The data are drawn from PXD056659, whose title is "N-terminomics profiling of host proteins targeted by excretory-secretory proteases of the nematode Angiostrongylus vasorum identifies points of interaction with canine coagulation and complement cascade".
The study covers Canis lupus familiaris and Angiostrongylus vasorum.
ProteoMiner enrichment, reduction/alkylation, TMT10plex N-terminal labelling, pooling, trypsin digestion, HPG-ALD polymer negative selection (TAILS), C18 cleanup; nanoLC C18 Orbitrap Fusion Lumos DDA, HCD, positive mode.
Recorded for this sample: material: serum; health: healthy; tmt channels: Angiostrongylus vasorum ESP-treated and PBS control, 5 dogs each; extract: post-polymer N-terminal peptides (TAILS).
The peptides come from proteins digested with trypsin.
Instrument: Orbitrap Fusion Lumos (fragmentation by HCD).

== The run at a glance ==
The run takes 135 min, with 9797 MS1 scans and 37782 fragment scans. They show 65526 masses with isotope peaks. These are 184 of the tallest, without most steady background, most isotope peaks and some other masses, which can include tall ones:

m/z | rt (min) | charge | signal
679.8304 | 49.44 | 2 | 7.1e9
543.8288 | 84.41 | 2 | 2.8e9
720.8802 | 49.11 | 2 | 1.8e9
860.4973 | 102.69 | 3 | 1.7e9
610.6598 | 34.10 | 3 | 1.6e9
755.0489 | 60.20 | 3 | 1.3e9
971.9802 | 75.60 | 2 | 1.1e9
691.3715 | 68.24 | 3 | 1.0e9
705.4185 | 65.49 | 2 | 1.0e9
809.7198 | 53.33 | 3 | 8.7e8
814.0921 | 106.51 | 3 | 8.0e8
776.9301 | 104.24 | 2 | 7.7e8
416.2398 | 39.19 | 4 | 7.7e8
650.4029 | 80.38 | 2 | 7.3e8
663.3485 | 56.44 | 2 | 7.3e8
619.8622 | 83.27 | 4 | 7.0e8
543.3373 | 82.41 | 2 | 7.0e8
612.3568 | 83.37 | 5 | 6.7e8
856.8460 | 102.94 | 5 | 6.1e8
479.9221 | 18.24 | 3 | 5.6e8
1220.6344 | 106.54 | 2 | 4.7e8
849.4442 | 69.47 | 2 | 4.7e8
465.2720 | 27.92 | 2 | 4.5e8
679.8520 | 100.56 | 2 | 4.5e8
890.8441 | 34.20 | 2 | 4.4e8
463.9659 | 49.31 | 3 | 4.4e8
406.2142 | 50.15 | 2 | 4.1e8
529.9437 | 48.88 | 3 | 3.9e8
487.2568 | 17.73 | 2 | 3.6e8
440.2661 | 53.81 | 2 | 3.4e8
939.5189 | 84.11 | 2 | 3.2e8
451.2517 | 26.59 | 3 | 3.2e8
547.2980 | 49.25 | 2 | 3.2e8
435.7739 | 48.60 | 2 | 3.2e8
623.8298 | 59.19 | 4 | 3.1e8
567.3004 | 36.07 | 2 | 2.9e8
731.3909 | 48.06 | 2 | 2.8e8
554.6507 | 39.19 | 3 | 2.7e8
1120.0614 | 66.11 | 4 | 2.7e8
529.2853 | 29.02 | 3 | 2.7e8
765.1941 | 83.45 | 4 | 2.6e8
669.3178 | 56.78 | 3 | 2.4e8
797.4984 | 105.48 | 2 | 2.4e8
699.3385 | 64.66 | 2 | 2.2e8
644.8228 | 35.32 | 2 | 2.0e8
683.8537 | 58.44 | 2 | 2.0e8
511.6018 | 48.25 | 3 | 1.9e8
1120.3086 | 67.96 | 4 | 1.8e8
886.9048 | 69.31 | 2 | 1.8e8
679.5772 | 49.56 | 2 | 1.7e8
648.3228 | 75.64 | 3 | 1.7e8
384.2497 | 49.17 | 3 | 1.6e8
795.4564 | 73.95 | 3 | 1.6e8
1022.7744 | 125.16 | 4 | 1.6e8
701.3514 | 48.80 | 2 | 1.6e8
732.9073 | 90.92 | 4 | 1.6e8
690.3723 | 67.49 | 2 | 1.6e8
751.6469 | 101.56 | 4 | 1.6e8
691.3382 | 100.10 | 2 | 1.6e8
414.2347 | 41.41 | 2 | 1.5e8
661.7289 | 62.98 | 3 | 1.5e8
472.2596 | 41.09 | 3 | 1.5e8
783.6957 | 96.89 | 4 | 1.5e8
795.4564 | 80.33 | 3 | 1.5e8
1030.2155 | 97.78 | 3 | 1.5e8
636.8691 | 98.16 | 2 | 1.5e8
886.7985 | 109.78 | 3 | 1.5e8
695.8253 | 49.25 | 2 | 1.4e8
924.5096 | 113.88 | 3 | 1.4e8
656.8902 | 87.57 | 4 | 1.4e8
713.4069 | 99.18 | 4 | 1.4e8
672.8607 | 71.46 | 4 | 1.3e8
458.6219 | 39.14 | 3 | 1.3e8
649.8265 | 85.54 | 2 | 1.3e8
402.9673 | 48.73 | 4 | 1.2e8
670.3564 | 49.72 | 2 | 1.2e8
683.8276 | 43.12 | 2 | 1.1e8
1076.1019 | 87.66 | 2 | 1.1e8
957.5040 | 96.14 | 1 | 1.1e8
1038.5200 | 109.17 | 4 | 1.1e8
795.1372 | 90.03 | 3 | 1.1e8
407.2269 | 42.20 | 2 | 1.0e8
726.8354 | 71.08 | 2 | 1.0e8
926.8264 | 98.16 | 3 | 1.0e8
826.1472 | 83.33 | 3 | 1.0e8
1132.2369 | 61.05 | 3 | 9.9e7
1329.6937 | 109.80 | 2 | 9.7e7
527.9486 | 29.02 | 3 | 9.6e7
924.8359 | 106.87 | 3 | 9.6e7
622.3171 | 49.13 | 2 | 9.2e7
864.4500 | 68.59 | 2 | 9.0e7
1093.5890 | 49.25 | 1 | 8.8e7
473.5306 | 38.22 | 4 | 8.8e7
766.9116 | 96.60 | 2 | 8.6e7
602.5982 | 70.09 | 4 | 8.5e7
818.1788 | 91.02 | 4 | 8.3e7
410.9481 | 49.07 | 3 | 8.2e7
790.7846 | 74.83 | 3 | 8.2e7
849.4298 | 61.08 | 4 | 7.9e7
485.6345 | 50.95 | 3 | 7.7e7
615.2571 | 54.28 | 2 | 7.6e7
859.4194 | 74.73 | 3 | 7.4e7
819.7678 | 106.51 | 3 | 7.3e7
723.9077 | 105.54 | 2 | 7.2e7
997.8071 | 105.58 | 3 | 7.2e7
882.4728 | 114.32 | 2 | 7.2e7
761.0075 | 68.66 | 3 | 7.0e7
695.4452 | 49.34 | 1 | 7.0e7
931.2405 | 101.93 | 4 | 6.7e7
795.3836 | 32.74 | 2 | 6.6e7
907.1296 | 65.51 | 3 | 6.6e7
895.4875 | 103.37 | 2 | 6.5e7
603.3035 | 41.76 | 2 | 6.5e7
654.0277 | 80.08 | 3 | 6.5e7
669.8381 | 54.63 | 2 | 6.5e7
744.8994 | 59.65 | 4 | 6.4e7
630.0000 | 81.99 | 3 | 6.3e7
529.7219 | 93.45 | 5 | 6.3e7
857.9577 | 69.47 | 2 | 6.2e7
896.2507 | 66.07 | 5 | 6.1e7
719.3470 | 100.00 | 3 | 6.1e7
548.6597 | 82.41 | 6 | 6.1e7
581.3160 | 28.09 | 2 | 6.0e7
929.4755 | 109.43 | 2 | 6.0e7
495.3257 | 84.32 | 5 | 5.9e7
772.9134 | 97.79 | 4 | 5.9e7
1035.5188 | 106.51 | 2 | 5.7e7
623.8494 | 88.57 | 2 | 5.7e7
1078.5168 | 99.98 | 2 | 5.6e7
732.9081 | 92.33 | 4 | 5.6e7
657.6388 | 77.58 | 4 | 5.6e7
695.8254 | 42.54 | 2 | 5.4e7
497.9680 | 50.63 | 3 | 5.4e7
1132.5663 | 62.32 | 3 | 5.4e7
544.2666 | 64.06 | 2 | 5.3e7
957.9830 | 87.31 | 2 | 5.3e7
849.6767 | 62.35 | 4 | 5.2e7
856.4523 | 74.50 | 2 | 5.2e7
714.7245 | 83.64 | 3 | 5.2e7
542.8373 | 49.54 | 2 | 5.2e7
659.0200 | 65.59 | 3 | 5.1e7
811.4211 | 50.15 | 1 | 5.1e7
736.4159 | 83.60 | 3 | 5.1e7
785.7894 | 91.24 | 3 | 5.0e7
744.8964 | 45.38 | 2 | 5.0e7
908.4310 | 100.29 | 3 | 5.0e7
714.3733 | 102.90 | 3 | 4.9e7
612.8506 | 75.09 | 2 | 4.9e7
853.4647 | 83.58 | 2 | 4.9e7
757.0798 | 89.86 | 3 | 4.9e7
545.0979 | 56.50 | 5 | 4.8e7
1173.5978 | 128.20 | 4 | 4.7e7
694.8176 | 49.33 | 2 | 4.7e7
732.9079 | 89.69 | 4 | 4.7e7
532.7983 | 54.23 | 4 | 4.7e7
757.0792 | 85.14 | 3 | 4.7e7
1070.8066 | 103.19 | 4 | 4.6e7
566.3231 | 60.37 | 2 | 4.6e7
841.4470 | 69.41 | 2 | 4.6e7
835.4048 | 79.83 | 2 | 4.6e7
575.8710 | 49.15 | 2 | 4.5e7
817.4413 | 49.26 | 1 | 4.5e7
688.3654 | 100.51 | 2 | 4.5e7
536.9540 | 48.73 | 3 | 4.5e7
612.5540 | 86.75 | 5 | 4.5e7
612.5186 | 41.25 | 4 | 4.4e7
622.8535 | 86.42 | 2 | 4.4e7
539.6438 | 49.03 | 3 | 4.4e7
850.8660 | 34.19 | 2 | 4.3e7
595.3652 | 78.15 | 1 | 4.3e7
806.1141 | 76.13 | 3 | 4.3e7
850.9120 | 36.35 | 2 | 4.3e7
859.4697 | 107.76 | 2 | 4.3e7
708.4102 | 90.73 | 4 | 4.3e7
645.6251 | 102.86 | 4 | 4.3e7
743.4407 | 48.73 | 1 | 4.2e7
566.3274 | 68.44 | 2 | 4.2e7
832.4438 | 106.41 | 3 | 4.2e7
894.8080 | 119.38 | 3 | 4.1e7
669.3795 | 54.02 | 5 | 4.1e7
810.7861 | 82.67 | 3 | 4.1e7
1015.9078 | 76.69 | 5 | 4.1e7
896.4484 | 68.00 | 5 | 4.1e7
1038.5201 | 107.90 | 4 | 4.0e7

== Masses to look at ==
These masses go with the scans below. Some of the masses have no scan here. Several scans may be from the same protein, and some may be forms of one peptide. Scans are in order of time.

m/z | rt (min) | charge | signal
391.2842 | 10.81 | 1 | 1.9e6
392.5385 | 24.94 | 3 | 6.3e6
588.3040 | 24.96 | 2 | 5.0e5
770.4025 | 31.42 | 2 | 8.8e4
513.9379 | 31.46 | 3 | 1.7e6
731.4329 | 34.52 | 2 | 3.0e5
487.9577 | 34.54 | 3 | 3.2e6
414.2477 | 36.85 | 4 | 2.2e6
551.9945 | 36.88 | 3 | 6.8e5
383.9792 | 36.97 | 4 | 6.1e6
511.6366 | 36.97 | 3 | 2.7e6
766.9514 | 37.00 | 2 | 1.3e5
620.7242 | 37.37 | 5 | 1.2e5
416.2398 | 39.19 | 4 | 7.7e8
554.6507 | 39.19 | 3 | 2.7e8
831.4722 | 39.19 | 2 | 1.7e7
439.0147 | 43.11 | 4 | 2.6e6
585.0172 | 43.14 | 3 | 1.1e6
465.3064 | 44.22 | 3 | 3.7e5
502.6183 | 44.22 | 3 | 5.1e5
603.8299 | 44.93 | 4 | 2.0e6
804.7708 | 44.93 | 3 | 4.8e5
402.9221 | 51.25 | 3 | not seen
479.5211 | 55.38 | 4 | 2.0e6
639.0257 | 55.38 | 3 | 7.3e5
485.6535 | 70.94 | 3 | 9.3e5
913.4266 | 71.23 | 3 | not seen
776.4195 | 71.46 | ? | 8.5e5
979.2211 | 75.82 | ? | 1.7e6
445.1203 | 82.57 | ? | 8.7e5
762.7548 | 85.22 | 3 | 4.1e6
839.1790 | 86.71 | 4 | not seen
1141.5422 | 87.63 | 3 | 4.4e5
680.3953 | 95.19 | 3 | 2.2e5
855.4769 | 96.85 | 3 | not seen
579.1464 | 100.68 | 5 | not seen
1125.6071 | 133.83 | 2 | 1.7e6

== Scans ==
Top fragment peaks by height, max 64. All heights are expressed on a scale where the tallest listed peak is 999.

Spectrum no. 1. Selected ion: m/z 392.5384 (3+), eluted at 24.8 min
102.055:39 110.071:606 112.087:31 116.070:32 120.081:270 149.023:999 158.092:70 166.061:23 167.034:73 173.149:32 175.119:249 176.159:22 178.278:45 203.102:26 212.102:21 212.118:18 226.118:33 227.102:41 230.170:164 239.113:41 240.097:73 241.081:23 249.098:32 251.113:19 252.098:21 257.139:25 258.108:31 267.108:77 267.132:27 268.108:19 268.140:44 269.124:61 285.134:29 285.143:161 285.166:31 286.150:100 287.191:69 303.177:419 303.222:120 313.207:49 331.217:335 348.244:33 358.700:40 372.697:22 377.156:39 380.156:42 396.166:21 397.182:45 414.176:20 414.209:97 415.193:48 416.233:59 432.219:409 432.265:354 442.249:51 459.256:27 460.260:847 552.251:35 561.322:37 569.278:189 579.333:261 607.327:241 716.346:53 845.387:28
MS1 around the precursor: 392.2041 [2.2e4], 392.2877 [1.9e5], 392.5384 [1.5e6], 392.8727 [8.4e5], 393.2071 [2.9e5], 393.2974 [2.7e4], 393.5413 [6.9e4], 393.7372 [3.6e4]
Proposed peptide: (+229.16)-TEFHEQR (confidence 0.99)
Identified fragments:
m/z 102.055: imm E
m/z 110.071: imm H
m/z 112.087: imm R-NH3
m/z 120.081: imm F
m/z 158.092: y(1)-NH3
m/z 175.119: y(1)
m/z 230.170: whole tag
m/z 239.113: HE-CO internal
m/z 240.097: EQ-H2O internal
m/z 249.098: HE-H2O internal
m/z 257.139: FH-CO internal
m/z 258.108: EQ internal
m/z 267.108: HE internal
m/z 285.134: FH internal
m/z 285.143: y(4) 2+
m/z 285.166: y(2)-H2O
m/z 286.150: y(2)-NH3
m/z 303.177: y(2)
m/z 303.222: a(1)
m/z 331.217: b(1)
m/z 372.697: b(4) 2+
m/z 396.166: EFH-H2O internal
m/z 414.176: EFH internal
m/z 414.209: y(3)-H2O
m/z 415.193: y(3)-NH3
m/z 432.219: y(3)
m/z 432.265: a(2)
m/z 442.249: b(2)-H2O
m/z 460.260: b(2)
m/z 552.251: y(4)-NH3
m/z 569.278: y(4)
m/z 579.333: a(3)
m/z 607.327: b(3)
m/z 716.346: y(5)
m/z 845.387: y(6)

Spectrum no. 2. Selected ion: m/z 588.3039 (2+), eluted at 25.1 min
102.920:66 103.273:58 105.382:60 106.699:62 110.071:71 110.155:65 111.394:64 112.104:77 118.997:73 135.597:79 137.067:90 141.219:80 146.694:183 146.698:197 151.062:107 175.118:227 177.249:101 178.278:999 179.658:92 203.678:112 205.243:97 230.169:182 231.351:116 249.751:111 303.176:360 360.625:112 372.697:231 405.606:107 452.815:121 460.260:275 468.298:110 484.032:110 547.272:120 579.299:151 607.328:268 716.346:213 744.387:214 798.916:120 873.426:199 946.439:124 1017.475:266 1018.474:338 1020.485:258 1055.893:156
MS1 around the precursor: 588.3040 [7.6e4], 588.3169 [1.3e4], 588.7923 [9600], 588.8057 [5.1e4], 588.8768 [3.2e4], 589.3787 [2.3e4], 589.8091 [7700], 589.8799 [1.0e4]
The same neutral mass as scan 1, at another charge and at about the same time. Shared peaks include scan 1's b(2), b(3), b(4) 2+, y(1), y(2) and y(5).
Proposed peptide: (+229.16)-TEFHEQR (confidence 0.95)
Identified fragments:
m/z 110.071: imm H
m/z 175.118: y(1)
m/z 230.169: whole tag
m/z 303.176: y(2)
m/z 372.697: b(4) 2+
m/z 460.260: b(2)
m/z 579.299: precursor-H2O 2+
m/z 607.328: b(3)
m/z 716.346: y(5)
m/z 744.387: b(4)
m/z 873.426: b(5)

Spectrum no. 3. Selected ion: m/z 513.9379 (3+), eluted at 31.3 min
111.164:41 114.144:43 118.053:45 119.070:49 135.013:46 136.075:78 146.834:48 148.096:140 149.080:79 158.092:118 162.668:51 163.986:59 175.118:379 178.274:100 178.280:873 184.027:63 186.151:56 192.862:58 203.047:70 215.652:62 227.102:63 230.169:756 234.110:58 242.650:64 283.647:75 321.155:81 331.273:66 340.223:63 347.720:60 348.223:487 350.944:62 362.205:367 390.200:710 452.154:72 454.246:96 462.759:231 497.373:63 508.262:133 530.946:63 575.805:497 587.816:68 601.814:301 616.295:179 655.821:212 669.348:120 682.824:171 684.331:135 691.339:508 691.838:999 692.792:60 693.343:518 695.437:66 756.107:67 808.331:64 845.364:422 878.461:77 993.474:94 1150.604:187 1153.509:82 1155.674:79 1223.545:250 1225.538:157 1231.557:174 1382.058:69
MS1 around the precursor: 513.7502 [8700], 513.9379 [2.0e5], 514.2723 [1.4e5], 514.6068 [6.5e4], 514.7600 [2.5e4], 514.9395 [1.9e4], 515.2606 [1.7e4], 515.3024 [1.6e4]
Proposed peptide: (+229.16)-C(+57.02)PENDK(+229.16)YR (confidence 0.90)
Identified fragments:
m/z 136.075: imm Y
m/z 158.092: y(1)-NH3
m/z 175.118: y(1)
m/z 230.169: whole tag
m/z 321.155: y(2)-NH3
m/z 348.223: y(3) 2+
m/z 362.205: a(1)
m/z 390.200: b(1)
m/z 454.246: y(5)-NH3 2+
m/z 462.759: y(5) 2+
m/z 508.262: precursor-NH3 3+
m/z 575.805: y(7) 2+
m/z 601.814: b(6) 2+
m/z 616.295: b(3)
m/z 695.437: y(3)
m/z 845.364: b(5)
m/z 1150.604: y(7)

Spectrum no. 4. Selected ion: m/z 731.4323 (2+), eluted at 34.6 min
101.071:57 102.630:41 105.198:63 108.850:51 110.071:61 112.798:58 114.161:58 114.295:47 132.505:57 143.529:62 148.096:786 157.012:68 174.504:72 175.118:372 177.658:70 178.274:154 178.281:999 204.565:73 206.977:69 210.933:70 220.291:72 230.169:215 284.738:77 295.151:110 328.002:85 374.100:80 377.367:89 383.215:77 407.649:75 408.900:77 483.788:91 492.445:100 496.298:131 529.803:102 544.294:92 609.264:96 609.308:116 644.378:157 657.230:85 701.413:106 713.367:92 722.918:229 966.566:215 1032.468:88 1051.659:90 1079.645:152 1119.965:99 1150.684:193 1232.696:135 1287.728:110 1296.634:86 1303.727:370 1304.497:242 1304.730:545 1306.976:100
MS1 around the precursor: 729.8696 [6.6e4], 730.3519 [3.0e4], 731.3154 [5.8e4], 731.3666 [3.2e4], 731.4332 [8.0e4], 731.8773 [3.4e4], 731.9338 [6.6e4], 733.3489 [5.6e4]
Proposed peptide: (+229.16)-YK(+229.16)SEIAHR (confidence 0.90)
Identified fragments:
m/z 110.071: imm H
m/z 175.118: y(1)
m/z 230.169: whole tag
m/z 295.151: y(2)-NH3
m/z 383.215: y(3)
m/z 483.788: b(4) 2+
m/z 496.298: y(4)
m/z 644.378: b(7) 2+
m/z 722.918: precursor-NH3 2+
m/z 966.566: b(4)
m/z 1051.659: a(5)
m/z 1079.645: b(5)
m/z 1150.684: b(6)
m/z 1287.728: b(7)

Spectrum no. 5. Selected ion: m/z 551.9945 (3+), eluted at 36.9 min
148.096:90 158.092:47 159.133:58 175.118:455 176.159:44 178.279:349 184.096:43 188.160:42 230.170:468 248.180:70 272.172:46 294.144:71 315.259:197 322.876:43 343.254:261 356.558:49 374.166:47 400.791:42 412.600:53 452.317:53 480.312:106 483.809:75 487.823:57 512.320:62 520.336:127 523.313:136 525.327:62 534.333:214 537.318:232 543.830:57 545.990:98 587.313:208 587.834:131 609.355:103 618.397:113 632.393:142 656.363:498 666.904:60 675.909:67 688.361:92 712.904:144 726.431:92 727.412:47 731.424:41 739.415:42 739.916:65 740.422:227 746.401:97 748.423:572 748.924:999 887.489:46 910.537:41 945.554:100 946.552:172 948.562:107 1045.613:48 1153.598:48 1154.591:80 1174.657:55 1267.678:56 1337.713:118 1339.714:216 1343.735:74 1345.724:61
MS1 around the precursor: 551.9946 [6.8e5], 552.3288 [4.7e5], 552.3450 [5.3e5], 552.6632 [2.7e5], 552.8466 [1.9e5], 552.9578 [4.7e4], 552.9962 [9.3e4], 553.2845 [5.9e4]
Proposed peptide: (+229.16)-LHEK(+229.16)TPVSER (confidence 0.99)
Identified fragments:
m/z 158.092: y(1)-NH3
m/z 175.118: y(1)
m/z 230.170: whole tag
m/z 315.259: a(1)
m/z 343.254: b(1)
m/z 374.166: y(3)-NH3
m/z 452.317: a(2)
m/z 480.312: b(2)
m/z 483.809: b(4) 2+
m/z 523.313: y(7) 2+
m/z 525.327: b(5)-H2O 2+
m/z 534.333: b(5) 2+
m/z 545.990: precursor-H2O 3+
m/z 587.313: y(5)
m/z 587.834: y(8) 2+
m/z 609.355: b(3)
m/z 632.393: b(7) 2+
m/z 656.363: y(9) 2+
m/z 666.904: b(8)-H2O 2+
m/z 675.909: b(8) 2+
m/z 688.361: y(6)
m/z 731.424: b(9)-H2O 2+
m/z 1045.613: y(7)
m/z 1174.657: y(8)

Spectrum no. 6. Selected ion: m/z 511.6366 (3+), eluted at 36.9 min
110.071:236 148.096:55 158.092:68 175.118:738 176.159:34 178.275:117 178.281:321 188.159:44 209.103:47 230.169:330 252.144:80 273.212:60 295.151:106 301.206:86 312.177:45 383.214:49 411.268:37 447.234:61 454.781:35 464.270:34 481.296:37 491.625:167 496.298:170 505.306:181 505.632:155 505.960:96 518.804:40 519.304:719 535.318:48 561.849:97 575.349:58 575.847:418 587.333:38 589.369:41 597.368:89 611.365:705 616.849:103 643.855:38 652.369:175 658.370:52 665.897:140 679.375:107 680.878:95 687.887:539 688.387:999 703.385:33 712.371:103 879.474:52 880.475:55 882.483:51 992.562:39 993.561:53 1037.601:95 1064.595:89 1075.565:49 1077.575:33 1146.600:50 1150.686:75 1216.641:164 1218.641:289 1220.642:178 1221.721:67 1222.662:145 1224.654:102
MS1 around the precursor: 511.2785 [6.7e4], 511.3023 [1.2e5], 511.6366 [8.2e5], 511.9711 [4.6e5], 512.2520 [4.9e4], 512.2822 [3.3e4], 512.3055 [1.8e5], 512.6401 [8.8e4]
Against scan 4, this peptide measures about 71.04 Da heavier. The peaks in common include scan 4's y(1), y(3) and y(4). Shifted by that mass, divided by the ion's charge: scan 4's b(4) to 1037.601 (b(5) here), b(4) 2+ to 519.304 (b(5) 2+ here), b(5) to 1150.686 (b(6) here), b(6) to 1221.721 (b(7) here).
Proposed peptide: (+229.16)-AYK(+229.16)SEIAHR (confidence 0.99)
Identified fragments:
m/z 110.071: imm H
m/z 158.092: y(1)-NH3
m/z 175.118: y(1)
m/z 209.103: AH internal
m/z 230.169: whole tag
m/z 273.212: a(1)
m/z 295.151: y(2)-NH3
m/z 301.206: b(1)
m/z 312.177: y(2)
m/z 383.214: y(3)
m/z 411.268: b(3) 2+
m/z 454.781: b(4) 2+
m/z 464.270: b(2)
m/z 496.298: y(4)
m/z 505.632: precursor-H2O 3+
m/z 505.960: precursor-NH3 3+
m/z 519.304: b(5) 2+
m/z 535.318: y(7) 2+
m/z 575.847: b(6) 2+
m/z 611.365: b(7) 2+
m/z 616.849: y(8) 2+
m/z 712.371: y(6)
m/z 1037.601: b(5)
m/z 1150.686: b(6)
m/z 1221.721: b(7)

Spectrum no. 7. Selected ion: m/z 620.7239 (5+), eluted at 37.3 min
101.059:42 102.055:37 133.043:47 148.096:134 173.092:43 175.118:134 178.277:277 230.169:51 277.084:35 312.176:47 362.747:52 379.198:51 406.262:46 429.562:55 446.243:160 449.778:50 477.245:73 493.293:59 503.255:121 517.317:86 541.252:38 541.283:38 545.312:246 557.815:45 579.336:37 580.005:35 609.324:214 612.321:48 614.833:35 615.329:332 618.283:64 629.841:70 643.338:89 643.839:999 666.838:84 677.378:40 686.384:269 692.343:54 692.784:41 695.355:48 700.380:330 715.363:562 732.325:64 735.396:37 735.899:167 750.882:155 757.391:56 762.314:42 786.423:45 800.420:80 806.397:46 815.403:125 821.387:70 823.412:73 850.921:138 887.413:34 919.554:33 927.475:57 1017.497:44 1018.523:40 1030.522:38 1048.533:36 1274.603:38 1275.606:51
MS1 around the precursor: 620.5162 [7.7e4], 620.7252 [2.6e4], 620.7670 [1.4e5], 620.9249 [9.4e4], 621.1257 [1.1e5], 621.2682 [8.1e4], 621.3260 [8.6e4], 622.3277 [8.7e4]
Proposed peptide: (+229.16)-K(+229.16)HSSSEDGLAEAPDK(+229.16)QNDQAER (confidence 0.99)
Identified fragments:
m/z 102.055: imm E
m/z 175.118: y(1)
m/z 230.169: whole tag
m/z 362.747: b(2) 2+
m/z 406.262: b(3) 2+
m/z 429.562: b(8) 3+
m/z 449.778: b(4) 2+
m/z 477.245: y(10) 3+
m/z 493.293: b(5) 2+
m/z 503.255: y(4)
m/z 557.815: b(6) 2+
m/z 609.324: y(8) 2+
m/z 615.329: b(7) 2+
m/z 618.283: y(5)
m/z 643.839: b(8) 2+
m/z 666.838: y(9) 2+
m/z 700.380: b(9) 2+
m/z 715.363: y(10) 2+
m/z 732.325: y(6)
m/z 735.899: b(10) 2+
m/z 750.882: y(11) 2+
m/z 800.420: b(11) 2+
m/z 806.397: y(12)-H2O 2+
m/z 815.403: y(12) 2+
m/z 850.921: y(13) 2+
m/z 927.475: PDK(+229.16)QND internal

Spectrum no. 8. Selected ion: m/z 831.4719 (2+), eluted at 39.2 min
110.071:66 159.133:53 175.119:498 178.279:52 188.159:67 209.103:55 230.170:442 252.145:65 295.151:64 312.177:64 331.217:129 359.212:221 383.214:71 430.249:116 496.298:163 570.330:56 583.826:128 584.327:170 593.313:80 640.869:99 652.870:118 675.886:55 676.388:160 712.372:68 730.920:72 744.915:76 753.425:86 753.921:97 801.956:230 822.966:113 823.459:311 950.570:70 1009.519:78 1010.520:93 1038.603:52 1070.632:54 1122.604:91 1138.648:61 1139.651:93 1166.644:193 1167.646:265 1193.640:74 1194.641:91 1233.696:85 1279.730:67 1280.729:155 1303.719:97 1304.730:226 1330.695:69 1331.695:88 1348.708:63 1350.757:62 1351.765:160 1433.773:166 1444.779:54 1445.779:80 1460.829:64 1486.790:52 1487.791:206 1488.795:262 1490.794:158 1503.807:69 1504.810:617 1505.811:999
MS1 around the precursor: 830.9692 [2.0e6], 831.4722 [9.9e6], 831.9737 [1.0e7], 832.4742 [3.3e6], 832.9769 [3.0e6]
Relative to scan 6, this peptide measures about 129.04 Da heavier. The peaks in common include that scan's y(1), y(2), y(3), y(4) and y(6). Shifted by that mass, divided by the ion's charge: scan 6's b(1) to 430.249 (b(2) here), b(2) to 593.313 (b(3) here), b(5) to 1166.644 (b(6) here), b(5) 2+ to 583.826 (b(6) 2+ here), b(6) to 1279.730 (b(7) here).
Proposed peptide: (+229.16)-EAYK(+229.16)SEIAHR (confidence 0.99)
Identified fragments:
m/z 110.071: imm H
m/z 175.119: y(1)
m/z 230.170: whole tag
m/z 295.151: y(2)-NH3
m/z 312.177: y(2)
m/z 331.217: a(1)
m/z 359.212: b(1)
m/z 383.214: y(3)
m/z 430.249: b(2)
m/z 496.298: y(4)
m/z 583.826: b(6) 2+
m/z 584.327: b(6) 2+ isotope
m/z 593.313: b(3)
m/z 675.886: b(8) 2+
m/z 712.372: y(6)
m/z 950.570: b(4)
m/z 1138.648: a(6)
m/z 1166.644: b(6)
m/z 1167.646: b(6) isotope
m/z 1279.730: b(7)
m/z 1303.719: y(9)
m/z 1350.757: b(8)

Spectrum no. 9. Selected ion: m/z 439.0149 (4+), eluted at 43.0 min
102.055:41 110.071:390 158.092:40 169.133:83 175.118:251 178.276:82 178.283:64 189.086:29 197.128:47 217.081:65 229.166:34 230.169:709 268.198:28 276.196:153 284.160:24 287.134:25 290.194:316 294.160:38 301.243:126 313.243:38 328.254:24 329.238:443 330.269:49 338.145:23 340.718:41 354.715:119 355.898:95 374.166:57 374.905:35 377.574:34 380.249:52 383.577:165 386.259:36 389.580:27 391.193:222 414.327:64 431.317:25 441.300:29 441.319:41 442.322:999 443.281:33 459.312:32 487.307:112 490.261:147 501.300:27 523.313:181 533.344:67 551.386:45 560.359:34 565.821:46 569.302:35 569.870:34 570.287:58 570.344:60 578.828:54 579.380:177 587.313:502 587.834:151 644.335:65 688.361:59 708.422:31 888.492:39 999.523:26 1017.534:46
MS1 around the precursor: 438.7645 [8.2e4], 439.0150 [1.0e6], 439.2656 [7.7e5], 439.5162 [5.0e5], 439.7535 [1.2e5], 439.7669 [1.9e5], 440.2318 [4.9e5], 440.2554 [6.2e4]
Against scan 5, the neutral mass is about 99.07 Da heavier. Recurring here: that scan's y(1), y(5), y(6), y(7) 2+ and y(8) 2+. Moved by the same mass, divided by the ion's charge: scan 5's b(1) to 442.322 (b(2) here), b(2) to 579.380 (b(3) here), b(3) to 708.422 (b(4) here), b(4) 2+ to 533.344 (b(5) 2+ here).
Proposed peptide: (+229.16)-VLHEK(+229.16)TPVSER (confidence 0.99)
Identified fragments:
m/z 102.055: imm E
m/z 110.071: imm H
m/z 158.092: y(1)-NH3
m/z 169.133: PV-CO internal
m/z 175.118: y(1)
m/z 189.086: SE-CO internal
m/z 197.128: PV internal
m/z 217.081: SE internal
m/z 230.169: whole tag
m/z 284.160: PVS internal
m/z 287.134: y(2)-NH3
m/z 290.194: b(3) 2+
m/z 294.160: y(5) 2+
m/z 301.243: a(1)
m/z 329.238: b(1)
m/z 354.715: b(4) 2+
m/z 355.898: b(5) 3+
m/z 374.166: y(3)-NH3
m/z 389.580: b(6) 3+
m/z 391.193: y(3)
m/z 414.327: a(2)
m/z 431.317: K(+229.16)T-CO internal
m/z 441.300: K(+229.16)T-H2O internal
m/z 442.322: b(2)
m/z 459.312: K(+229.16)T internal
m/z 487.307: EK(+229.16) internal
m/z 490.261: y(4)
m/z 523.313: y(7) 2+
m/z 533.344: b(5) 2+
m/z 551.386: a(3)
m/z 569.302: y(5)-H2O
m/z 570.287: y(5)-NH3
m/z 578.828: y(8)-H2O 2+
m/z 579.380: b(3)
m/z 587.313: y(5)
m/z 587.834: y(8) 2+
m/z 688.361: y(6)
m/z 708.422: b(4)

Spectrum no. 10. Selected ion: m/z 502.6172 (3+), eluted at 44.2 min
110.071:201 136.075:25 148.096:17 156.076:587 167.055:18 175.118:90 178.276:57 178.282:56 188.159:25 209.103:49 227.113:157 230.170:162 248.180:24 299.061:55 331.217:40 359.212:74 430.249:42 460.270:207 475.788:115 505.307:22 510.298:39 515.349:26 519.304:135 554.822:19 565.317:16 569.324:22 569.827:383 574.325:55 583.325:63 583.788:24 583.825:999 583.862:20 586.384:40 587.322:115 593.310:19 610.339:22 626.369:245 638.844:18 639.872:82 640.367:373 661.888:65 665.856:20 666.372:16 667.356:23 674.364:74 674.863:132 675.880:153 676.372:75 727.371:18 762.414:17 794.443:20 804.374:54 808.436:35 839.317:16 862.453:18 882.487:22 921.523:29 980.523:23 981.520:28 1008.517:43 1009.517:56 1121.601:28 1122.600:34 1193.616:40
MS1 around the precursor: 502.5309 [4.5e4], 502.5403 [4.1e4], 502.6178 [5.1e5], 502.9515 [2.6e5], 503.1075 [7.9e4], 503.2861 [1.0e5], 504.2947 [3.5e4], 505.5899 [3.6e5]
Against scan 8, this peptide measures about 156.10 Da lighter. The peaks in common include that scan's b(1), b(2), b(3), b(6) 2+ and b(8) 2+. Moved by the same mass: that scan's y(2) to 156.076 (y(1) here), y(3) to 227.113 (y(2) here).
Proposed peptide: (+229.16)-EAYK(+229.16)SEIAH (confidence 0.99)
Identified fragments:
m/z 110.071: imm H
m/z 136.075: imm Y
m/z 156.076: y(1)
m/z 209.103: y(2)-H2O
m/z 227.113: y(2)
m/z 230.170: whole tag
m/z 331.217: a(1)
m/z 359.212: b(1)
m/z 430.249: b(2)
m/z 475.788: b(4) 2+
m/z 510.298: b(5)-H2O 2+
m/z 519.304: b(5) 2+
m/z 565.317: a(3)
m/z 583.825: b(6) 2+
m/z 593.310: b(3)
m/z 640.367: b(7) 2+
m/z 675.880: b(8) 2+

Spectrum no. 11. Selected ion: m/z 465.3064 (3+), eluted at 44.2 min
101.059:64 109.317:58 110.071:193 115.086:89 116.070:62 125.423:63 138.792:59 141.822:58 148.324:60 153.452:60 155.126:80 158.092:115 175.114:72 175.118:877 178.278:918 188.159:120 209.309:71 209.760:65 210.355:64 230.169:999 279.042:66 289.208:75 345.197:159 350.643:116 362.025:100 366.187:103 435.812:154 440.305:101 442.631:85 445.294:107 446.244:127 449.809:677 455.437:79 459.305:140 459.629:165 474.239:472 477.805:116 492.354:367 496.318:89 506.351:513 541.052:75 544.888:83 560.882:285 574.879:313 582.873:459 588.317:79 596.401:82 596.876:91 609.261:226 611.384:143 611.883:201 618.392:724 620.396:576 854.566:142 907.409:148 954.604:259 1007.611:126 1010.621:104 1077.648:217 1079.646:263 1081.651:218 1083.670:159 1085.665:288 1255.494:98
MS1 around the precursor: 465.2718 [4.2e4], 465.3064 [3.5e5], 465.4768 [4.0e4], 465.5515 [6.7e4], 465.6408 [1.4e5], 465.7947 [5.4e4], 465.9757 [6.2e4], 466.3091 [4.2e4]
Proposed peptide: (+229.16)-PITK(+229.16)IHAR (confidence 0.95)
Identified fragments:
m/z 110.071: imm H
m/z 158.092: y(1)-NH3
m/z 175.118: y(1)
m/z 230.169: whole tag
m/z 366.187: y(3)-NH3
m/z 440.305: b(2)
m/z 449.809: b(4) 2+
m/z 459.305: precursor-H2O 3+
m/z 459.629: precursor-NH3 3+
m/z 477.805: y(6) 2+
m/z 506.351: b(5) 2+
m/z 574.879: b(6) 2+
m/z 954.604: y(6)

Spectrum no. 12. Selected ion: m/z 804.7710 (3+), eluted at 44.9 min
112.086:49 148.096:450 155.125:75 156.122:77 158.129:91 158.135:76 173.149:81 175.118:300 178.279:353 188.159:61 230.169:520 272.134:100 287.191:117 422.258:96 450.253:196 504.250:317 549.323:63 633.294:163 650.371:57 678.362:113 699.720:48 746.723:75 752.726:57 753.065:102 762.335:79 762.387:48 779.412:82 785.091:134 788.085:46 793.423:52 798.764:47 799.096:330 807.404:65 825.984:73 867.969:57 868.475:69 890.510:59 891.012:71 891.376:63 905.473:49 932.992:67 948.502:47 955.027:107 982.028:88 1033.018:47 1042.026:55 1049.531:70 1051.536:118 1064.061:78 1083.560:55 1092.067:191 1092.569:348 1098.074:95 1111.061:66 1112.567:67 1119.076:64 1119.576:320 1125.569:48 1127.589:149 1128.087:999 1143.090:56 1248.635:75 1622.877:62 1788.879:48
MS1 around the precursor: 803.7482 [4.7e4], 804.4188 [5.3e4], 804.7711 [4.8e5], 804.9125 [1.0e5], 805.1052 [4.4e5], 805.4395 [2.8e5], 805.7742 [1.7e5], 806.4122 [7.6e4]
Proposed peptide: (+229.16)-GYVEEK(+229.16)K(+229.16)EEEGSANR (confidence 0.99)
Identified fragments:
m/z 112.086: imm R-NH3
m/z 175.118: y(1)
m/z 230.169: whole tag
m/z 272.134: y(2)-NH3
m/z 287.191: b(1)
m/z 422.258: a(2)
m/z 450.253: b(2)
m/z 504.250: y(5)
m/z 549.323: b(3)
m/z 633.294: y(6)
m/z 650.371: a(4)
m/z 678.362: b(4)
m/z 762.335: y(7)
m/z 779.412: a(5)
m/z 798.764: precursor-H2O 3+
m/z 799.096: precursor-NH3 3+
m/z 807.404: b(5)
m/z 825.984: b(8) 2+
m/z 867.969: y(11) 2+
m/z 868.475: y(11) 2+ isotope
m/z 890.510: b(9) 2+
m/z 891.012: b(9) 2+ isotope
m/z 891.376: y(8)
m/z 955.027: b(10) 2+
m/z 982.028: y(13) 2+
m/z 1248.635: y(9)

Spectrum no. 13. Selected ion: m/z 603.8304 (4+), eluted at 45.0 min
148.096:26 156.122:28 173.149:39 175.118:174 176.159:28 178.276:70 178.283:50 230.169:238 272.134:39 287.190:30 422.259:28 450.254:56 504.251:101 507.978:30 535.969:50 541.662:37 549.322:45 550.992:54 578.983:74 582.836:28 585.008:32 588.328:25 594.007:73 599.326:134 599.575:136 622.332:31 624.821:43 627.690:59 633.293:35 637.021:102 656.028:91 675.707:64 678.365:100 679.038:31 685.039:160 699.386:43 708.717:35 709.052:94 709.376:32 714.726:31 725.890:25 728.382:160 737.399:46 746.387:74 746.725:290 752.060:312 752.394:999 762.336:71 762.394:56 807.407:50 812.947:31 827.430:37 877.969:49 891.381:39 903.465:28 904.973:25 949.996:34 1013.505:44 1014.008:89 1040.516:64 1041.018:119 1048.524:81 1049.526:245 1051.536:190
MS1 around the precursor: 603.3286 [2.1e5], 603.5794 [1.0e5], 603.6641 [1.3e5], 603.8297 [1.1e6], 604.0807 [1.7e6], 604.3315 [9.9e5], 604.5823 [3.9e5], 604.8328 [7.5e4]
Same neutral mass as scan 12, at another charge and at about the same time. Shared peaks include scan 12's b(3), b(4), b(5), y(1), y(5), y(6), y(7) and y(8).
Proposed peptide: (+229.16)-GYVEEK(+229.16)K(+229.16)EEEGSANR (confidence 0.99)
Identified fragments:
m/z 175.118: y(1)
m/z 230.169: whole tag
m/z 272.134: y(2)-NH3
m/z 287.190: b(1)
m/z 422.259: a(2)
m/z 450.254: b(2)
m/z 504.251: y(5)
m/z 507.978: b(7) 3+
m/z 535.969: y(10) 3+
m/z 549.322: b(3)
m/z 550.992: b(8) 3+
m/z 578.983: y(11) 3+
m/z 582.836: b(6) 2+
m/z 594.007: b(9) 3+
m/z 599.326: precursor-H2O 4+
m/z 599.575: precursor-NH3 4+
m/z 624.821: y(9) 2+
m/z 633.293: y(6)
m/z 637.021: b(10) 3+
m/z 656.028: b(11) 3+
m/z 678.365: b(4)
m/z 685.039: b(12) 3+
m/z 708.717: b(13) 3+
m/z 709.376: y(14) 3+
m/z 746.725: b(14) 3+
m/z 762.336: y(7)
m/z 807.407: b(5)
m/z 891.381: y(8)

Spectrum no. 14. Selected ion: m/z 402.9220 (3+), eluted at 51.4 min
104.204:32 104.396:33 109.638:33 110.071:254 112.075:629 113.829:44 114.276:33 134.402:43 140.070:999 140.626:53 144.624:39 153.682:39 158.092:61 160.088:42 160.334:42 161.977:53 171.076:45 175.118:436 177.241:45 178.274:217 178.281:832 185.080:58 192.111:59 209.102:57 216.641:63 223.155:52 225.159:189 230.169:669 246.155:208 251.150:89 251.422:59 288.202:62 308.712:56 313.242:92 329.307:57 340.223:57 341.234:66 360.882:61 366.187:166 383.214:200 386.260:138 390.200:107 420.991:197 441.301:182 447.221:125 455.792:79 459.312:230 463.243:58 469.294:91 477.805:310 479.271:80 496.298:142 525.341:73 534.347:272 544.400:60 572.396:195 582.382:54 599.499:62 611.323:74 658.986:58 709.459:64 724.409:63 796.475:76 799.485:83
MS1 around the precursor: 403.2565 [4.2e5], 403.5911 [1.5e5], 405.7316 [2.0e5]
Proposed peptide: (+42.01)-PITK(+229.16)IHAR (confidence 0.99)
Identified fragments:
m/z 110.071: imm H
m/z 112.075: a(1)
m/z 140.070: b(1)
m/z 158.092: y(1)-NH3
m/z 175.118: y(1)
m/z 192.111: y(3) 2+
m/z 209.102: HA internal
m/z 223.155: IH-CO internal
m/z 225.159: a(2)
m/z 230.169: whole tag
m/z 246.155: y(2)
m/z 251.150: IH internal
m/z 366.187: y(3)-NH3
m/z 383.214: y(3)
m/z 441.301: TK(+229.16)-H2O internal
m/z 459.312: TK(+229.16) internal
m/z 469.294: y(6)-NH3 2+
m/z 477.805: y(6) 2+
m/z 479.271: y(4)-NH3
m/z 496.298: y(4)
m/z 525.341: y(7)-H2O 2+
m/z 534.347: y(7) 2+
m/z 572.396: ITK(+229.16) internal
m/z 709.459: TK(+229.16)IH internal

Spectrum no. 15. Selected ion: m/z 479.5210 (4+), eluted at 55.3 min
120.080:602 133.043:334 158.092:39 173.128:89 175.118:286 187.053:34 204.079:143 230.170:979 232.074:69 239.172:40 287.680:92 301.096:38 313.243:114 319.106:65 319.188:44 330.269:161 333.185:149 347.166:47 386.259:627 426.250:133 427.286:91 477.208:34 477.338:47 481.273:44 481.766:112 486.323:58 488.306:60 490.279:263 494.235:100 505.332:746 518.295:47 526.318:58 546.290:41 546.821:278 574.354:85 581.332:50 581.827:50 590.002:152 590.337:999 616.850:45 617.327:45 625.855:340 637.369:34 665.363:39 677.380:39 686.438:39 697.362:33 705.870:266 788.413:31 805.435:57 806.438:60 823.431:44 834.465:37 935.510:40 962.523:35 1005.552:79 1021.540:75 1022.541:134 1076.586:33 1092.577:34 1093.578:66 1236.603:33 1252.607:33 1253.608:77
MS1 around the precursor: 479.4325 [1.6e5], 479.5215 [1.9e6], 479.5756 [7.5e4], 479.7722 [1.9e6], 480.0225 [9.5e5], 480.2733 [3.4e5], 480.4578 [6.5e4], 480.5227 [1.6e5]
Proposed peptide: FK(+229.16)C(+57.02)ASLQK(+229.16)FGDR (confidence 0.99)
Identified fragments:
m/z 120.080: imm F
m/z 133.043: imm C(cam)
m/z 158.092: y(1)-NH3
m/z 175.118: y(1)
m/z 204.079: C(+57.02)A-CO internal
m/z 230.170: whole tag
m/z 232.074: C(+57.02)A internal
m/z 301.096: C(+57.02)AS-H2O internal
m/z 319.106: C(+57.02)AS internal
m/z 333.185: b(3) 2+
m/z 347.166: y(3)
m/z 426.250: y(5) 2+
m/z 477.208: y(4)-NH3
m/z 477.338: a(2)
m/z 481.273: y(6)-H2O 2+
m/z 481.766: y(6)-NH3 2+
m/z 486.323: QK(+229.16) internal
m/z 488.306: b(2)-NH3
m/z 490.279: y(6) 2+
m/z 494.235: y(4)
m/z 505.332: b(2)
m/z 518.295: K(+229.16)C(+57.02) internal
m/z 546.821: y(7) 2+
m/z 581.332: y(8)-H2O 2+
m/z 581.827: y(8)-NH3 2+
m/z 590.002: y(11) 3+
m/z 590.337: y(8) 2+
m/z 616.850: y(9)-H2O 2+
m/z 625.855: y(9) 2+
m/z 637.369: a(3)
m/z 665.363: b(3)
m/z 677.380: K(+229.16)FGD internal
m/z 686.438: SLQK(+229.16) internal
m/z 697.362: y(10)-NH3 2+
m/z 705.870: y(10) 2+
m/z 823.431: b(5)
m/z 834.465: y(5)-NH3
m/z 962.523: y(6)-NH3

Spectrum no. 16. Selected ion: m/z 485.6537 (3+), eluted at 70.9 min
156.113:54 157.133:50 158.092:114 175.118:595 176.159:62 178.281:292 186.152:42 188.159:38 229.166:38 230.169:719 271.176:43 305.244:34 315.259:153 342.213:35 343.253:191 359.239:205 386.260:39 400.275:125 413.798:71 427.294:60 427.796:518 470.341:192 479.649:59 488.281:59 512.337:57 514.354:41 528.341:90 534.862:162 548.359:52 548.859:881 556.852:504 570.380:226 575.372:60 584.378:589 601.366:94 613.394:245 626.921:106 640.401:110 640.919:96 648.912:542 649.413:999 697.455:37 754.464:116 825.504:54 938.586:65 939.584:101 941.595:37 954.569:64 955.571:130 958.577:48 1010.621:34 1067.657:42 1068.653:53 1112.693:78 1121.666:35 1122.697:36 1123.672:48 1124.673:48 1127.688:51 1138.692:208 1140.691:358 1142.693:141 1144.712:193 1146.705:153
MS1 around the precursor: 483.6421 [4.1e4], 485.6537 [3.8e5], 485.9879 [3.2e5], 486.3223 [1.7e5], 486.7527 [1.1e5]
Proposed peptide: (+229.16)-LGPK(+229.16)IEALR (confidence 0.99)
Identified fragments:
m/z 158.092: y(1)-NH3
m/z 175.118: y(1)
m/z 230.169: whole tag
m/z 271.176: y(2)-NH3
m/z 315.259: a(1)
m/z 342.213: y(3)-NH3
m/z 343.253: b(1)
m/z 359.239: y(3)
m/z 400.275: b(2)
m/z 427.796: b(4) 2+
m/z 479.649: precursor-H2O 3+
m/z 488.281: y(4)
m/z 512.337: GPK(+229.16) internal
m/z 528.341: y(7) 2+
m/z 548.859: b(6) 2+
m/z 556.852: y(8) 2+
m/z 575.372: b(7)-H2O 2+
m/z 584.378: b(7) 2+
m/z 601.366: y(5)
m/z 640.919: b(8) 2+
m/z 941.595: y(6)-NH3
m/z 1112.693: y(8)

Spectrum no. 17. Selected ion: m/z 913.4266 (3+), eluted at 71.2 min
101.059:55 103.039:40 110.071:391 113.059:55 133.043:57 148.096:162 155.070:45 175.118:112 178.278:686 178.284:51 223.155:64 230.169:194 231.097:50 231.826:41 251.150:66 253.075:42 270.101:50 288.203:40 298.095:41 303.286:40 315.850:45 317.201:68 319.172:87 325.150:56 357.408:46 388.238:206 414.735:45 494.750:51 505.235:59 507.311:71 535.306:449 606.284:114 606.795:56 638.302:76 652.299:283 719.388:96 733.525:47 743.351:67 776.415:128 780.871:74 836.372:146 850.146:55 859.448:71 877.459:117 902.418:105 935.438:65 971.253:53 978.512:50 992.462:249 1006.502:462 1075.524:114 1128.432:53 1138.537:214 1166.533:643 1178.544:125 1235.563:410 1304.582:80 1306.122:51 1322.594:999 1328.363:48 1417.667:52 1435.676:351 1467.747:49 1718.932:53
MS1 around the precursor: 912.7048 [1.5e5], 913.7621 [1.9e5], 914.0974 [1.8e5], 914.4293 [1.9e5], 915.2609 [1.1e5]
Proposed peptide: (+229.16)-SAFPSGTEC(+57.02)HISGWGVTETGEGSR (confidence 0.99)
Identified fragments:
m/z 110.071: imm H
m/z 133.043: imm C(cam)
m/z 175.118: y(1)
m/z 223.155: HI-CO internal
m/z 230.169: whole tag
m/z 231.097: TE internal
m/z 251.150: HI internal
m/z 270.101: C(+57.02)H-CO internal
m/z 298.095: C(+57.02)H internal
m/z 317.201: b(1)
m/z 319.172: y(3)
m/z 388.238: b(2)
m/z 505.235: y(5)
m/z 507.311: a(3)
m/z 535.306: b(3)
m/z 606.284: y(6)
m/z 652.299: b(10) 2+
m/z 719.388: b(5)
m/z 743.351: b(12)-H2O 2+
m/z 776.415: b(6)
m/z 780.871: b(13) 2+
m/z 836.372: y(8)
m/z 859.448: b(7)-H2O
m/z 877.459: b(7)
m/z 902.418: b(15) 2+
m/z 935.438: y(9)
m/z 978.512: a(8)
m/z 992.462: y(10)
m/z 1006.502: b(8)
m/z 1138.537: a(9)
m/z 1166.533: b(9)
m/z 1178.544: y(11)
m/z 1235.563: y(12)
m/z 1304.582: y(13)-H2O
m/z 1322.594: y(13)
m/z 1417.667: y(14)-H2O
m/z 1435.676: y(14)

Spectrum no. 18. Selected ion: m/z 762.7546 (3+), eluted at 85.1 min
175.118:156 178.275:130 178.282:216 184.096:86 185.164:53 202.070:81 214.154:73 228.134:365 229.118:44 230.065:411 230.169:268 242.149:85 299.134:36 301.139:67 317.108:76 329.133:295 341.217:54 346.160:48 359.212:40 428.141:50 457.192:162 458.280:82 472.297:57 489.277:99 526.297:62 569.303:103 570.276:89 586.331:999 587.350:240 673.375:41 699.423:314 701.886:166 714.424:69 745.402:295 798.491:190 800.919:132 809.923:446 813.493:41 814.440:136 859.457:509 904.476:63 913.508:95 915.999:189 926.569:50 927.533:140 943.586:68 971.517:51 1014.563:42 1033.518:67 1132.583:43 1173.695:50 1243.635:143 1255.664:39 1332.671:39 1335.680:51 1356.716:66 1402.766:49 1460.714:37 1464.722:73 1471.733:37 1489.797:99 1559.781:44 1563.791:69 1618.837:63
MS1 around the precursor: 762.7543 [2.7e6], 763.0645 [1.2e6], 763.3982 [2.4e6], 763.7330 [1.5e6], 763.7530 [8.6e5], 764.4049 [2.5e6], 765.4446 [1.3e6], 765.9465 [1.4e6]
Proposed peptide: unknown

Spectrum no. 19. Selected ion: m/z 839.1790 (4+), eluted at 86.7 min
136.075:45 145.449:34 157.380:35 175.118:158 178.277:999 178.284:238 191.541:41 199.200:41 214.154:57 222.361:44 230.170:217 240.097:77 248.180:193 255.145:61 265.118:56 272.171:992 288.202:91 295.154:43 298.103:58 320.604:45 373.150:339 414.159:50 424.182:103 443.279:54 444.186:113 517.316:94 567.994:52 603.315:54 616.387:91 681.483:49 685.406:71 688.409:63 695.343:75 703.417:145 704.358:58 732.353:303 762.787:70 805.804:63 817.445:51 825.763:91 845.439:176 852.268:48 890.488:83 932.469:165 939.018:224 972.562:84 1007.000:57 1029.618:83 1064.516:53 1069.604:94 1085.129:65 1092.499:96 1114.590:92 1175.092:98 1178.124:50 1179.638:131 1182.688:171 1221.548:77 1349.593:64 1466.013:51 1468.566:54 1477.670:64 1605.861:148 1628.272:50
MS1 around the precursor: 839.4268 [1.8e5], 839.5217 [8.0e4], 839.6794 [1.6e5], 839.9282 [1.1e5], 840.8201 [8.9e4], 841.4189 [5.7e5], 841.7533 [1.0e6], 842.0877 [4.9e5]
Proposed peptide: (+229.16)-VNC(+57.02)EISC(+57.02)EQQPPC(+57.02)FPLK(+229.16)IPPNDPR (confidence 0.99)
Identified fragments:
m/z 175.118: y(1)
m/z 230.170: whole tag
m/z 255.145: y(2)-NH3
m/z 272.171: y(2)
m/z 424.182: PPND internal
m/z 443.279: b(2)
m/z 603.315: b(3)
m/z 681.483: PLK(+229.16)I internal
m/z 688.409: y(10) 2+
m/z 695.343: y(6)
m/z 704.358: a(4)
m/z 732.353: b(4)
m/z 817.445: a(5)
m/z 845.439: b(5)
m/z 890.488: y(13) 2+
m/z 932.469: b(6)
m/z 939.018: y(14) 2+
m/z 1092.499: b(7)
m/z 1221.548: b(8)
m/z 1349.593: b(9)
m/z 1477.670: b(10)

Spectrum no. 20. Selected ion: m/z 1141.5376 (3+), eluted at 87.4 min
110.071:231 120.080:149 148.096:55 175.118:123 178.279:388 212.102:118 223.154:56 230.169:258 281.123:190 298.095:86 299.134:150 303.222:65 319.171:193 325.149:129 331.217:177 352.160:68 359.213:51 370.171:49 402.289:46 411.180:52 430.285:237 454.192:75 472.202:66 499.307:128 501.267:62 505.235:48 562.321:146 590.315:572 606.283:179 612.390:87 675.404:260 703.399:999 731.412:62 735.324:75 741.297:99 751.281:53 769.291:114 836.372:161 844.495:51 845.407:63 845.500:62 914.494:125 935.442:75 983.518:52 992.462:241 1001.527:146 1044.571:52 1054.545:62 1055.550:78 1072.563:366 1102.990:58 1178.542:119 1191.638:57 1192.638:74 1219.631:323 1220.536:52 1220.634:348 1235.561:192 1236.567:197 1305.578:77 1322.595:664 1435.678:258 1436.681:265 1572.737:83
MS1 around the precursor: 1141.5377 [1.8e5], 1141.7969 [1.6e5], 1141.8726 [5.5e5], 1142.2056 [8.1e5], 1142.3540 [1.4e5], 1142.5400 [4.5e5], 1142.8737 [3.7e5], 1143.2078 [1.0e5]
Against scan 17, the neutral mass is about 684.33 Da heavier. Recurring here: that scan's y(6), y(8), y(9), y(10), y(11), y(12), y(13) and y(14). Shifted by that mass: that scan's b(1) to 1001.527 (b(7) here), b(2) to 1072.563 (b(8) here), b(3) to 1219.631 (b(9) here).
Proposed peptide: (+229.16)-TVC(+57.02)LPNSAFPSGTEC(+57.02)HISGWGVTETGEGSR (confidence 0.99)
Identified fragments:
m/z 110.071: imm H
m/z 120.080: imm F
m/z 175.118: y(1)
m/z 212.102: PN internal
m/z 230.169: whole tag
m/z 281.123: PNS-H2O internal
m/z 298.095: C(+57.02)H internal
m/z 299.134: PNS internal
m/z 303.222: a(1)
m/z 319.171: y(3)
m/z 331.217: b(1)
m/z 370.171: PNSA internal
m/z 402.289: a(2)
m/z 411.180: C(+57.02)HI internal
m/z 430.285: b(2)
m/z 472.202: PSGTE internal
m/z 505.235: y(5)
m/z 562.321: a(3)
m/z 590.315: b(3)
m/z 606.283: y(6)
m/z 675.404: a(4)
m/z 703.399: b(4)
m/z 735.324: y(7)
m/z 836.372: y(8)
m/z 914.494: b(6)
m/z 935.442: y(9)
m/z 983.518: b(7)-H2O
m/z 992.462: y(10)
m/z 1001.527: b(7)
m/z 1044.571: a(8)
m/z 1054.545: b(8)-H2O
m/z 1055.550: b(8)-H2O isotope
m/z 1072.563: b(8)
m/z 1178.542: y(11)
m/z 1191.638: a(9)
m/z 1192.638: a(9) isotope
m/z 1219.631: b(9)
m/z 1220.634: b(9) isotope
m/z 1235.561: y(12)
m/z 1236.567: y(12) isotope
m/z 1305.578: y(13)-NH3
m/z 1322.595: y(13)
m/z 1435.678: y(14)
m/z 1436.681: y(14) isotope
m/z 1572.737: y(15)

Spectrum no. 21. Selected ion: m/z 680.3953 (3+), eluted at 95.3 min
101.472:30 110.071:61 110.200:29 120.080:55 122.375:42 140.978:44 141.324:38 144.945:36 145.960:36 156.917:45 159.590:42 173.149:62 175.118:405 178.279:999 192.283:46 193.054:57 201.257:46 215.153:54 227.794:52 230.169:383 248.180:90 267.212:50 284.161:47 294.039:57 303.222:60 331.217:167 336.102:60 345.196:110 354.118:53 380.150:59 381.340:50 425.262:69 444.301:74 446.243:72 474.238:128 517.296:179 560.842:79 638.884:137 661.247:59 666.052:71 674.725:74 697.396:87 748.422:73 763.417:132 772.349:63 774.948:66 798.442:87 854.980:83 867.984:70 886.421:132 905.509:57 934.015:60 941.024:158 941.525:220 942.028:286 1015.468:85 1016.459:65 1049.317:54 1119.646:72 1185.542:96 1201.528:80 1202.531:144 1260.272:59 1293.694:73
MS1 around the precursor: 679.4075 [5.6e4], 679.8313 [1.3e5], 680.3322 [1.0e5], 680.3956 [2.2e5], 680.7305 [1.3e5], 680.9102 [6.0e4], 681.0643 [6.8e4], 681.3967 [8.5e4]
Proposed peptide: (+229.16)-TLFGDK(+229.16)LC(+57.02)TVASLR (confidence 0.75)
Identified fragments:
m/z 120.080: imm F
m/z 175.118: y(1)
m/z 230.169: whole tag
m/z 303.222: a(1)
m/z 331.217: b(1)
m/z 444.301: b(2)
m/z 474.238: LC(+57.02)TV internal
m/z 560.842: b(6) 2+
m/z 638.884: y(9) 2+
m/z 674.725: precursor-NH3 3+
m/z 697.396: b(8) 2+
m/z 763.417: b(5)
m/z 798.442: y(12) 2+
m/z 854.980: y(13) 2+
m/z 867.984: b(12)-NH3 2+

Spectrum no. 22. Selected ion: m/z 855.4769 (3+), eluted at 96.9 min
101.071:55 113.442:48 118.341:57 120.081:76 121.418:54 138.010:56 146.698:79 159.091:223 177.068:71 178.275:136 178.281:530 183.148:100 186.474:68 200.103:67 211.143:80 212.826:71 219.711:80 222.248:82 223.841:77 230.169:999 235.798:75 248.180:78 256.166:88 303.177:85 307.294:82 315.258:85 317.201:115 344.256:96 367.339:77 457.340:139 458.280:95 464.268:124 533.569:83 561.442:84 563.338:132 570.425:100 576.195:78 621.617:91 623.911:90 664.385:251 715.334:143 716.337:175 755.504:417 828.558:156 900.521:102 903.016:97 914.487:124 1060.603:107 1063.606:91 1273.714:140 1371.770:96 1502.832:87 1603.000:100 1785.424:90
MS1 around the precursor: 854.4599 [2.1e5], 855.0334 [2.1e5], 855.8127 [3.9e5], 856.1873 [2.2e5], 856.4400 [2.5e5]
Proposed peptide: (+229.16)-SFVTPLTSMVVTK(+229.16)PEGEQR (confidence 0.90)
Identified fragments:
m/z 101.071: imm Q
m/z 120.081: imm F
m/z 230.169: whole tag
m/z 303.177: y(2)
m/z 317.201: b(1)
m/z 464.268: b(2)
m/z 563.338: b(3)
m/z 664.385: b(4)
m/z 715.334: y(6)
m/z 1371.770: y(10)

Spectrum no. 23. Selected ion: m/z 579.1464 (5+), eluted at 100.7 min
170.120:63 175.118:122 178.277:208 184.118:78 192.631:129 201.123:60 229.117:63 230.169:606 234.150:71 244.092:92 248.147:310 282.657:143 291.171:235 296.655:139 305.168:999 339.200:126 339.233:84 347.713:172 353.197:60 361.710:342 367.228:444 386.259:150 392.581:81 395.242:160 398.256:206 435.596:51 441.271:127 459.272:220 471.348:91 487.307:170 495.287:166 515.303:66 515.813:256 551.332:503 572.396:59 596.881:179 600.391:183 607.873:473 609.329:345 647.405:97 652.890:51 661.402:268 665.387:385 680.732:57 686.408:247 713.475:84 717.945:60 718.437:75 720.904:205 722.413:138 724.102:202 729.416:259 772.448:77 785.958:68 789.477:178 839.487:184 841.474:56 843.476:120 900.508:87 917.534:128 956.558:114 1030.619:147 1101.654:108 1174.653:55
Proposed peptide: (+229.16)-HQNLLK(+229.16)ELQDLALQGAK(+229.16)ER (confidence 0.99)
Identified fragments:
m/z 175.118: y(1)
m/z 184.118: b(1) 2+
m/z 201.123: DL-CO internal
m/z 229.117: DL internal
m/z 230.169: whole tag
m/z 244.092: QD internal
m/z 248.147: b(2) 2+
m/z 296.655: b(3)-NH3 2+
m/z 305.168: b(3) 2+
m/z 339.233: a(1)
m/z 353.197: b(4)-NH3 2+
m/z 361.710: b(4) 2+
m/z 367.228: b(1)
m/z 395.242: y(5) 2+
m/z 398.256: b(6) 3+
m/z 441.271: b(7) 3+
m/z 459.272: y(6) 2+
m/z 471.348: LK(+229.16) internal
m/z 487.307: K(+229.16)E internal
m/z 495.287: b(2)
m/z 515.813: y(7) 2+
m/z 551.332: y(8) 2+
m/z 596.881: b(6) 2+
m/z 600.391: LK(+229.16)E internal
m/z 607.873: y(9) 2+
m/z 609.329: b(3)
m/z 652.890: b(7)-NH3 2+
m/z 661.402: b(7) 2+
m/z 665.387: y(10) 2+
m/z 686.408: y(14) 3+
m/z 713.475: LLK(+229.16)E internal
m/z 717.945: b(8) 2+
m/z 720.904: y(11)-NH3 2+
m/z 722.413: b(4)
m/z 724.102: y(15) 3+
m/z 729.416: y(11) 2+
m/z 772.448: y(5)-NH3
m/z 785.958: y(12) 2+
m/z 789.477: y(5)
m/z 839.487: b(10) 2+
m/z 841.474: y(13)-H2O 2+
m/z 900.508: y(6)-NH3
m/z 917.534: y(6)
m/z 1030.619: y(7)
m/z 1101.654: y(8)

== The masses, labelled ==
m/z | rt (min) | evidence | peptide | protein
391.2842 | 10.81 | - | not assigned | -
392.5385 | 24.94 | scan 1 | (+229.16)-TEFHEQR | Factor VII-activating protease (A0A8C0TDB5)
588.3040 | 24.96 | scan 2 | (+229.16)-TEFHEQR | Factor VII-activating protease (A0A8C0TDB5)
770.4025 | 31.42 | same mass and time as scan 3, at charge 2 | (+229.16)-C(+57.02)PENDK(+229.16)YR | Myeloperoxidase (A0A8C0TZH7)
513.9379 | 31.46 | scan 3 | (+229.16)-C(+57.02)PENDK(+229.16)YR | Myeloperoxidase (A0A8C0TZH7)
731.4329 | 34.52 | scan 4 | (+229.16)-YK(+229.16)SEIAHR | ALB
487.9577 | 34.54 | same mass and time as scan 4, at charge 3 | (+229.16)-YK(+229.16)SEIAHR | ALB
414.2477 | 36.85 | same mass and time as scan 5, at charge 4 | (+229.16)-LHEK(+229.16)TPVSER | ALB
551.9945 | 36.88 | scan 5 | (+229.16)-LHEK(+229.16)TPVSER | ALB
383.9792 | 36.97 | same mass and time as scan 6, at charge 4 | (+229.16)-AYK(+229.16)SEIAHR | ALB
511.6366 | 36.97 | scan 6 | (+229.16)-AYK(+229.16)SEIAHR | ALB
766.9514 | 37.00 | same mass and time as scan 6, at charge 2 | (+229.16)-AYK(+229.16)SEIAHR | ALB
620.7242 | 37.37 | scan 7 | (+229.16)-K(+229.16)HSSSEDGLAEAPDK(+229.16)QNDQAER | CHGA
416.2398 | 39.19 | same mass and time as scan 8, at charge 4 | (+229.16)-EAYK(+229.16)SEIAHR | ALB
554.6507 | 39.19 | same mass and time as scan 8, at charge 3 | (+229.16)-EAYK(+229.16)SEIAHR | ALB
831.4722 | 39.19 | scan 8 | (+229.16)-EAYK(+229.16)SEIAHR | ALB
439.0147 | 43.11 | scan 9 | (+229.16)-VLHEK(+229.16)TPVSER | ALB
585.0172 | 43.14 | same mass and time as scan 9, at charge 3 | (+229.16)-VLHEK(+229.16)TPVSER | ALB
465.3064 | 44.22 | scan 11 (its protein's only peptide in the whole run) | (+229.16)-PITK(+229.16)IHAR | Enolase (S4VN45) (rests on one peptide)
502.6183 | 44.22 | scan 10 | (+229.16)-EAYK(+229.16)SEIAH | ALB
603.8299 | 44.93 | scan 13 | (+229.16)-GYVEEK(+229.16)K(+229.16)EEEGSANR | CHGA
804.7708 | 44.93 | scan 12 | (+229.16)-GYVEEK(+229.16)K(+229.16)EEEGSANR | CHGA
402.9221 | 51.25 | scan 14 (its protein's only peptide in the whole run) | (+42.01)-PITK(+229.16)IHAR | Enolase (S4VN45) (rests on one peptide)
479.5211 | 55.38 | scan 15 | FK(+229.16)C(+57.02)ASLQK(+229.16)FGDR | ALB
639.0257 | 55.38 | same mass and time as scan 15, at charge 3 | FK(+229.16)C(+57.02)ASLQK(+229.16)FGDR | ALB
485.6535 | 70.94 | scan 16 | (+229.16)-LGPK(+229.16)IEALR | ALB
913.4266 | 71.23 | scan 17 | (+229.16)-SAFPSGTEC(+57.02)HISGWGVTETGEGSR | Factor VII-activating protease (A0A8C0TDB5)
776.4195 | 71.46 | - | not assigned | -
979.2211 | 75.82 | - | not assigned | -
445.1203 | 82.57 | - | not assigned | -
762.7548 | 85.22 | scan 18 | not assigned | -
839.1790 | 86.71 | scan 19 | (+229.16)-VNC(+57.02)EISC(+57.02)EQQPPC(+57.02)FPLK(+229.16)IPPNDPR | Myeloperoxidase (A0A8C0TZH7)
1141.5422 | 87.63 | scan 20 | (+229.16)-TVC(+57.02)LPNSAFPSGTEC(+57.02)HISGWGVTETGEGSR | Factor VII-activating protease (A0A8C0TDB5)
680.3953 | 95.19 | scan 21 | (+229.16)-TLFGDK(+229.16)LC(+57.02)TVASLR (uncertain) | ALB, if the peptide is right
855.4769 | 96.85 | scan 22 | (+229.16)-SFVTPLTSMVVTK(+229.16)PEGEQR | ITIH4
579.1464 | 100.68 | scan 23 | (+229.16)-HQNLLK(+229.16)ELQDLALQGAK(+229.16)ER | CHGA
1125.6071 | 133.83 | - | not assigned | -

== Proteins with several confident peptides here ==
- Scans 1, 2, 17 and 20: 3 peptides of Factor VII-activating protease (A0A8C0TDB5, Canis lupus). These scans cover residues 380-386 and 430-459 of its 557 residues.
- Scans 3 and 19: 2 peptides of Myeloperoxidase (A0A8C0TZH7, Canis lupus). These scans cover residues 156-163 and 298-321 of its 764 residues.
- Scans 4, 5, 6, 8, 9, 10, 15 and 16: 8 peptides of Albumin (ALB, P49822, Canis lupus). These scans cover residues 25-34, 202-210, 222-233 and 486-496 of its 608 residues. Scan 21 may belong here too.
- Scans 7, 12, 13 and 23: 3 peptides of Chromogranin-A (CHGA, A0A8I3PJT2, Canis lupus). These scans cover residues 299-317, 322-343 and 631-645 of its 675 residues.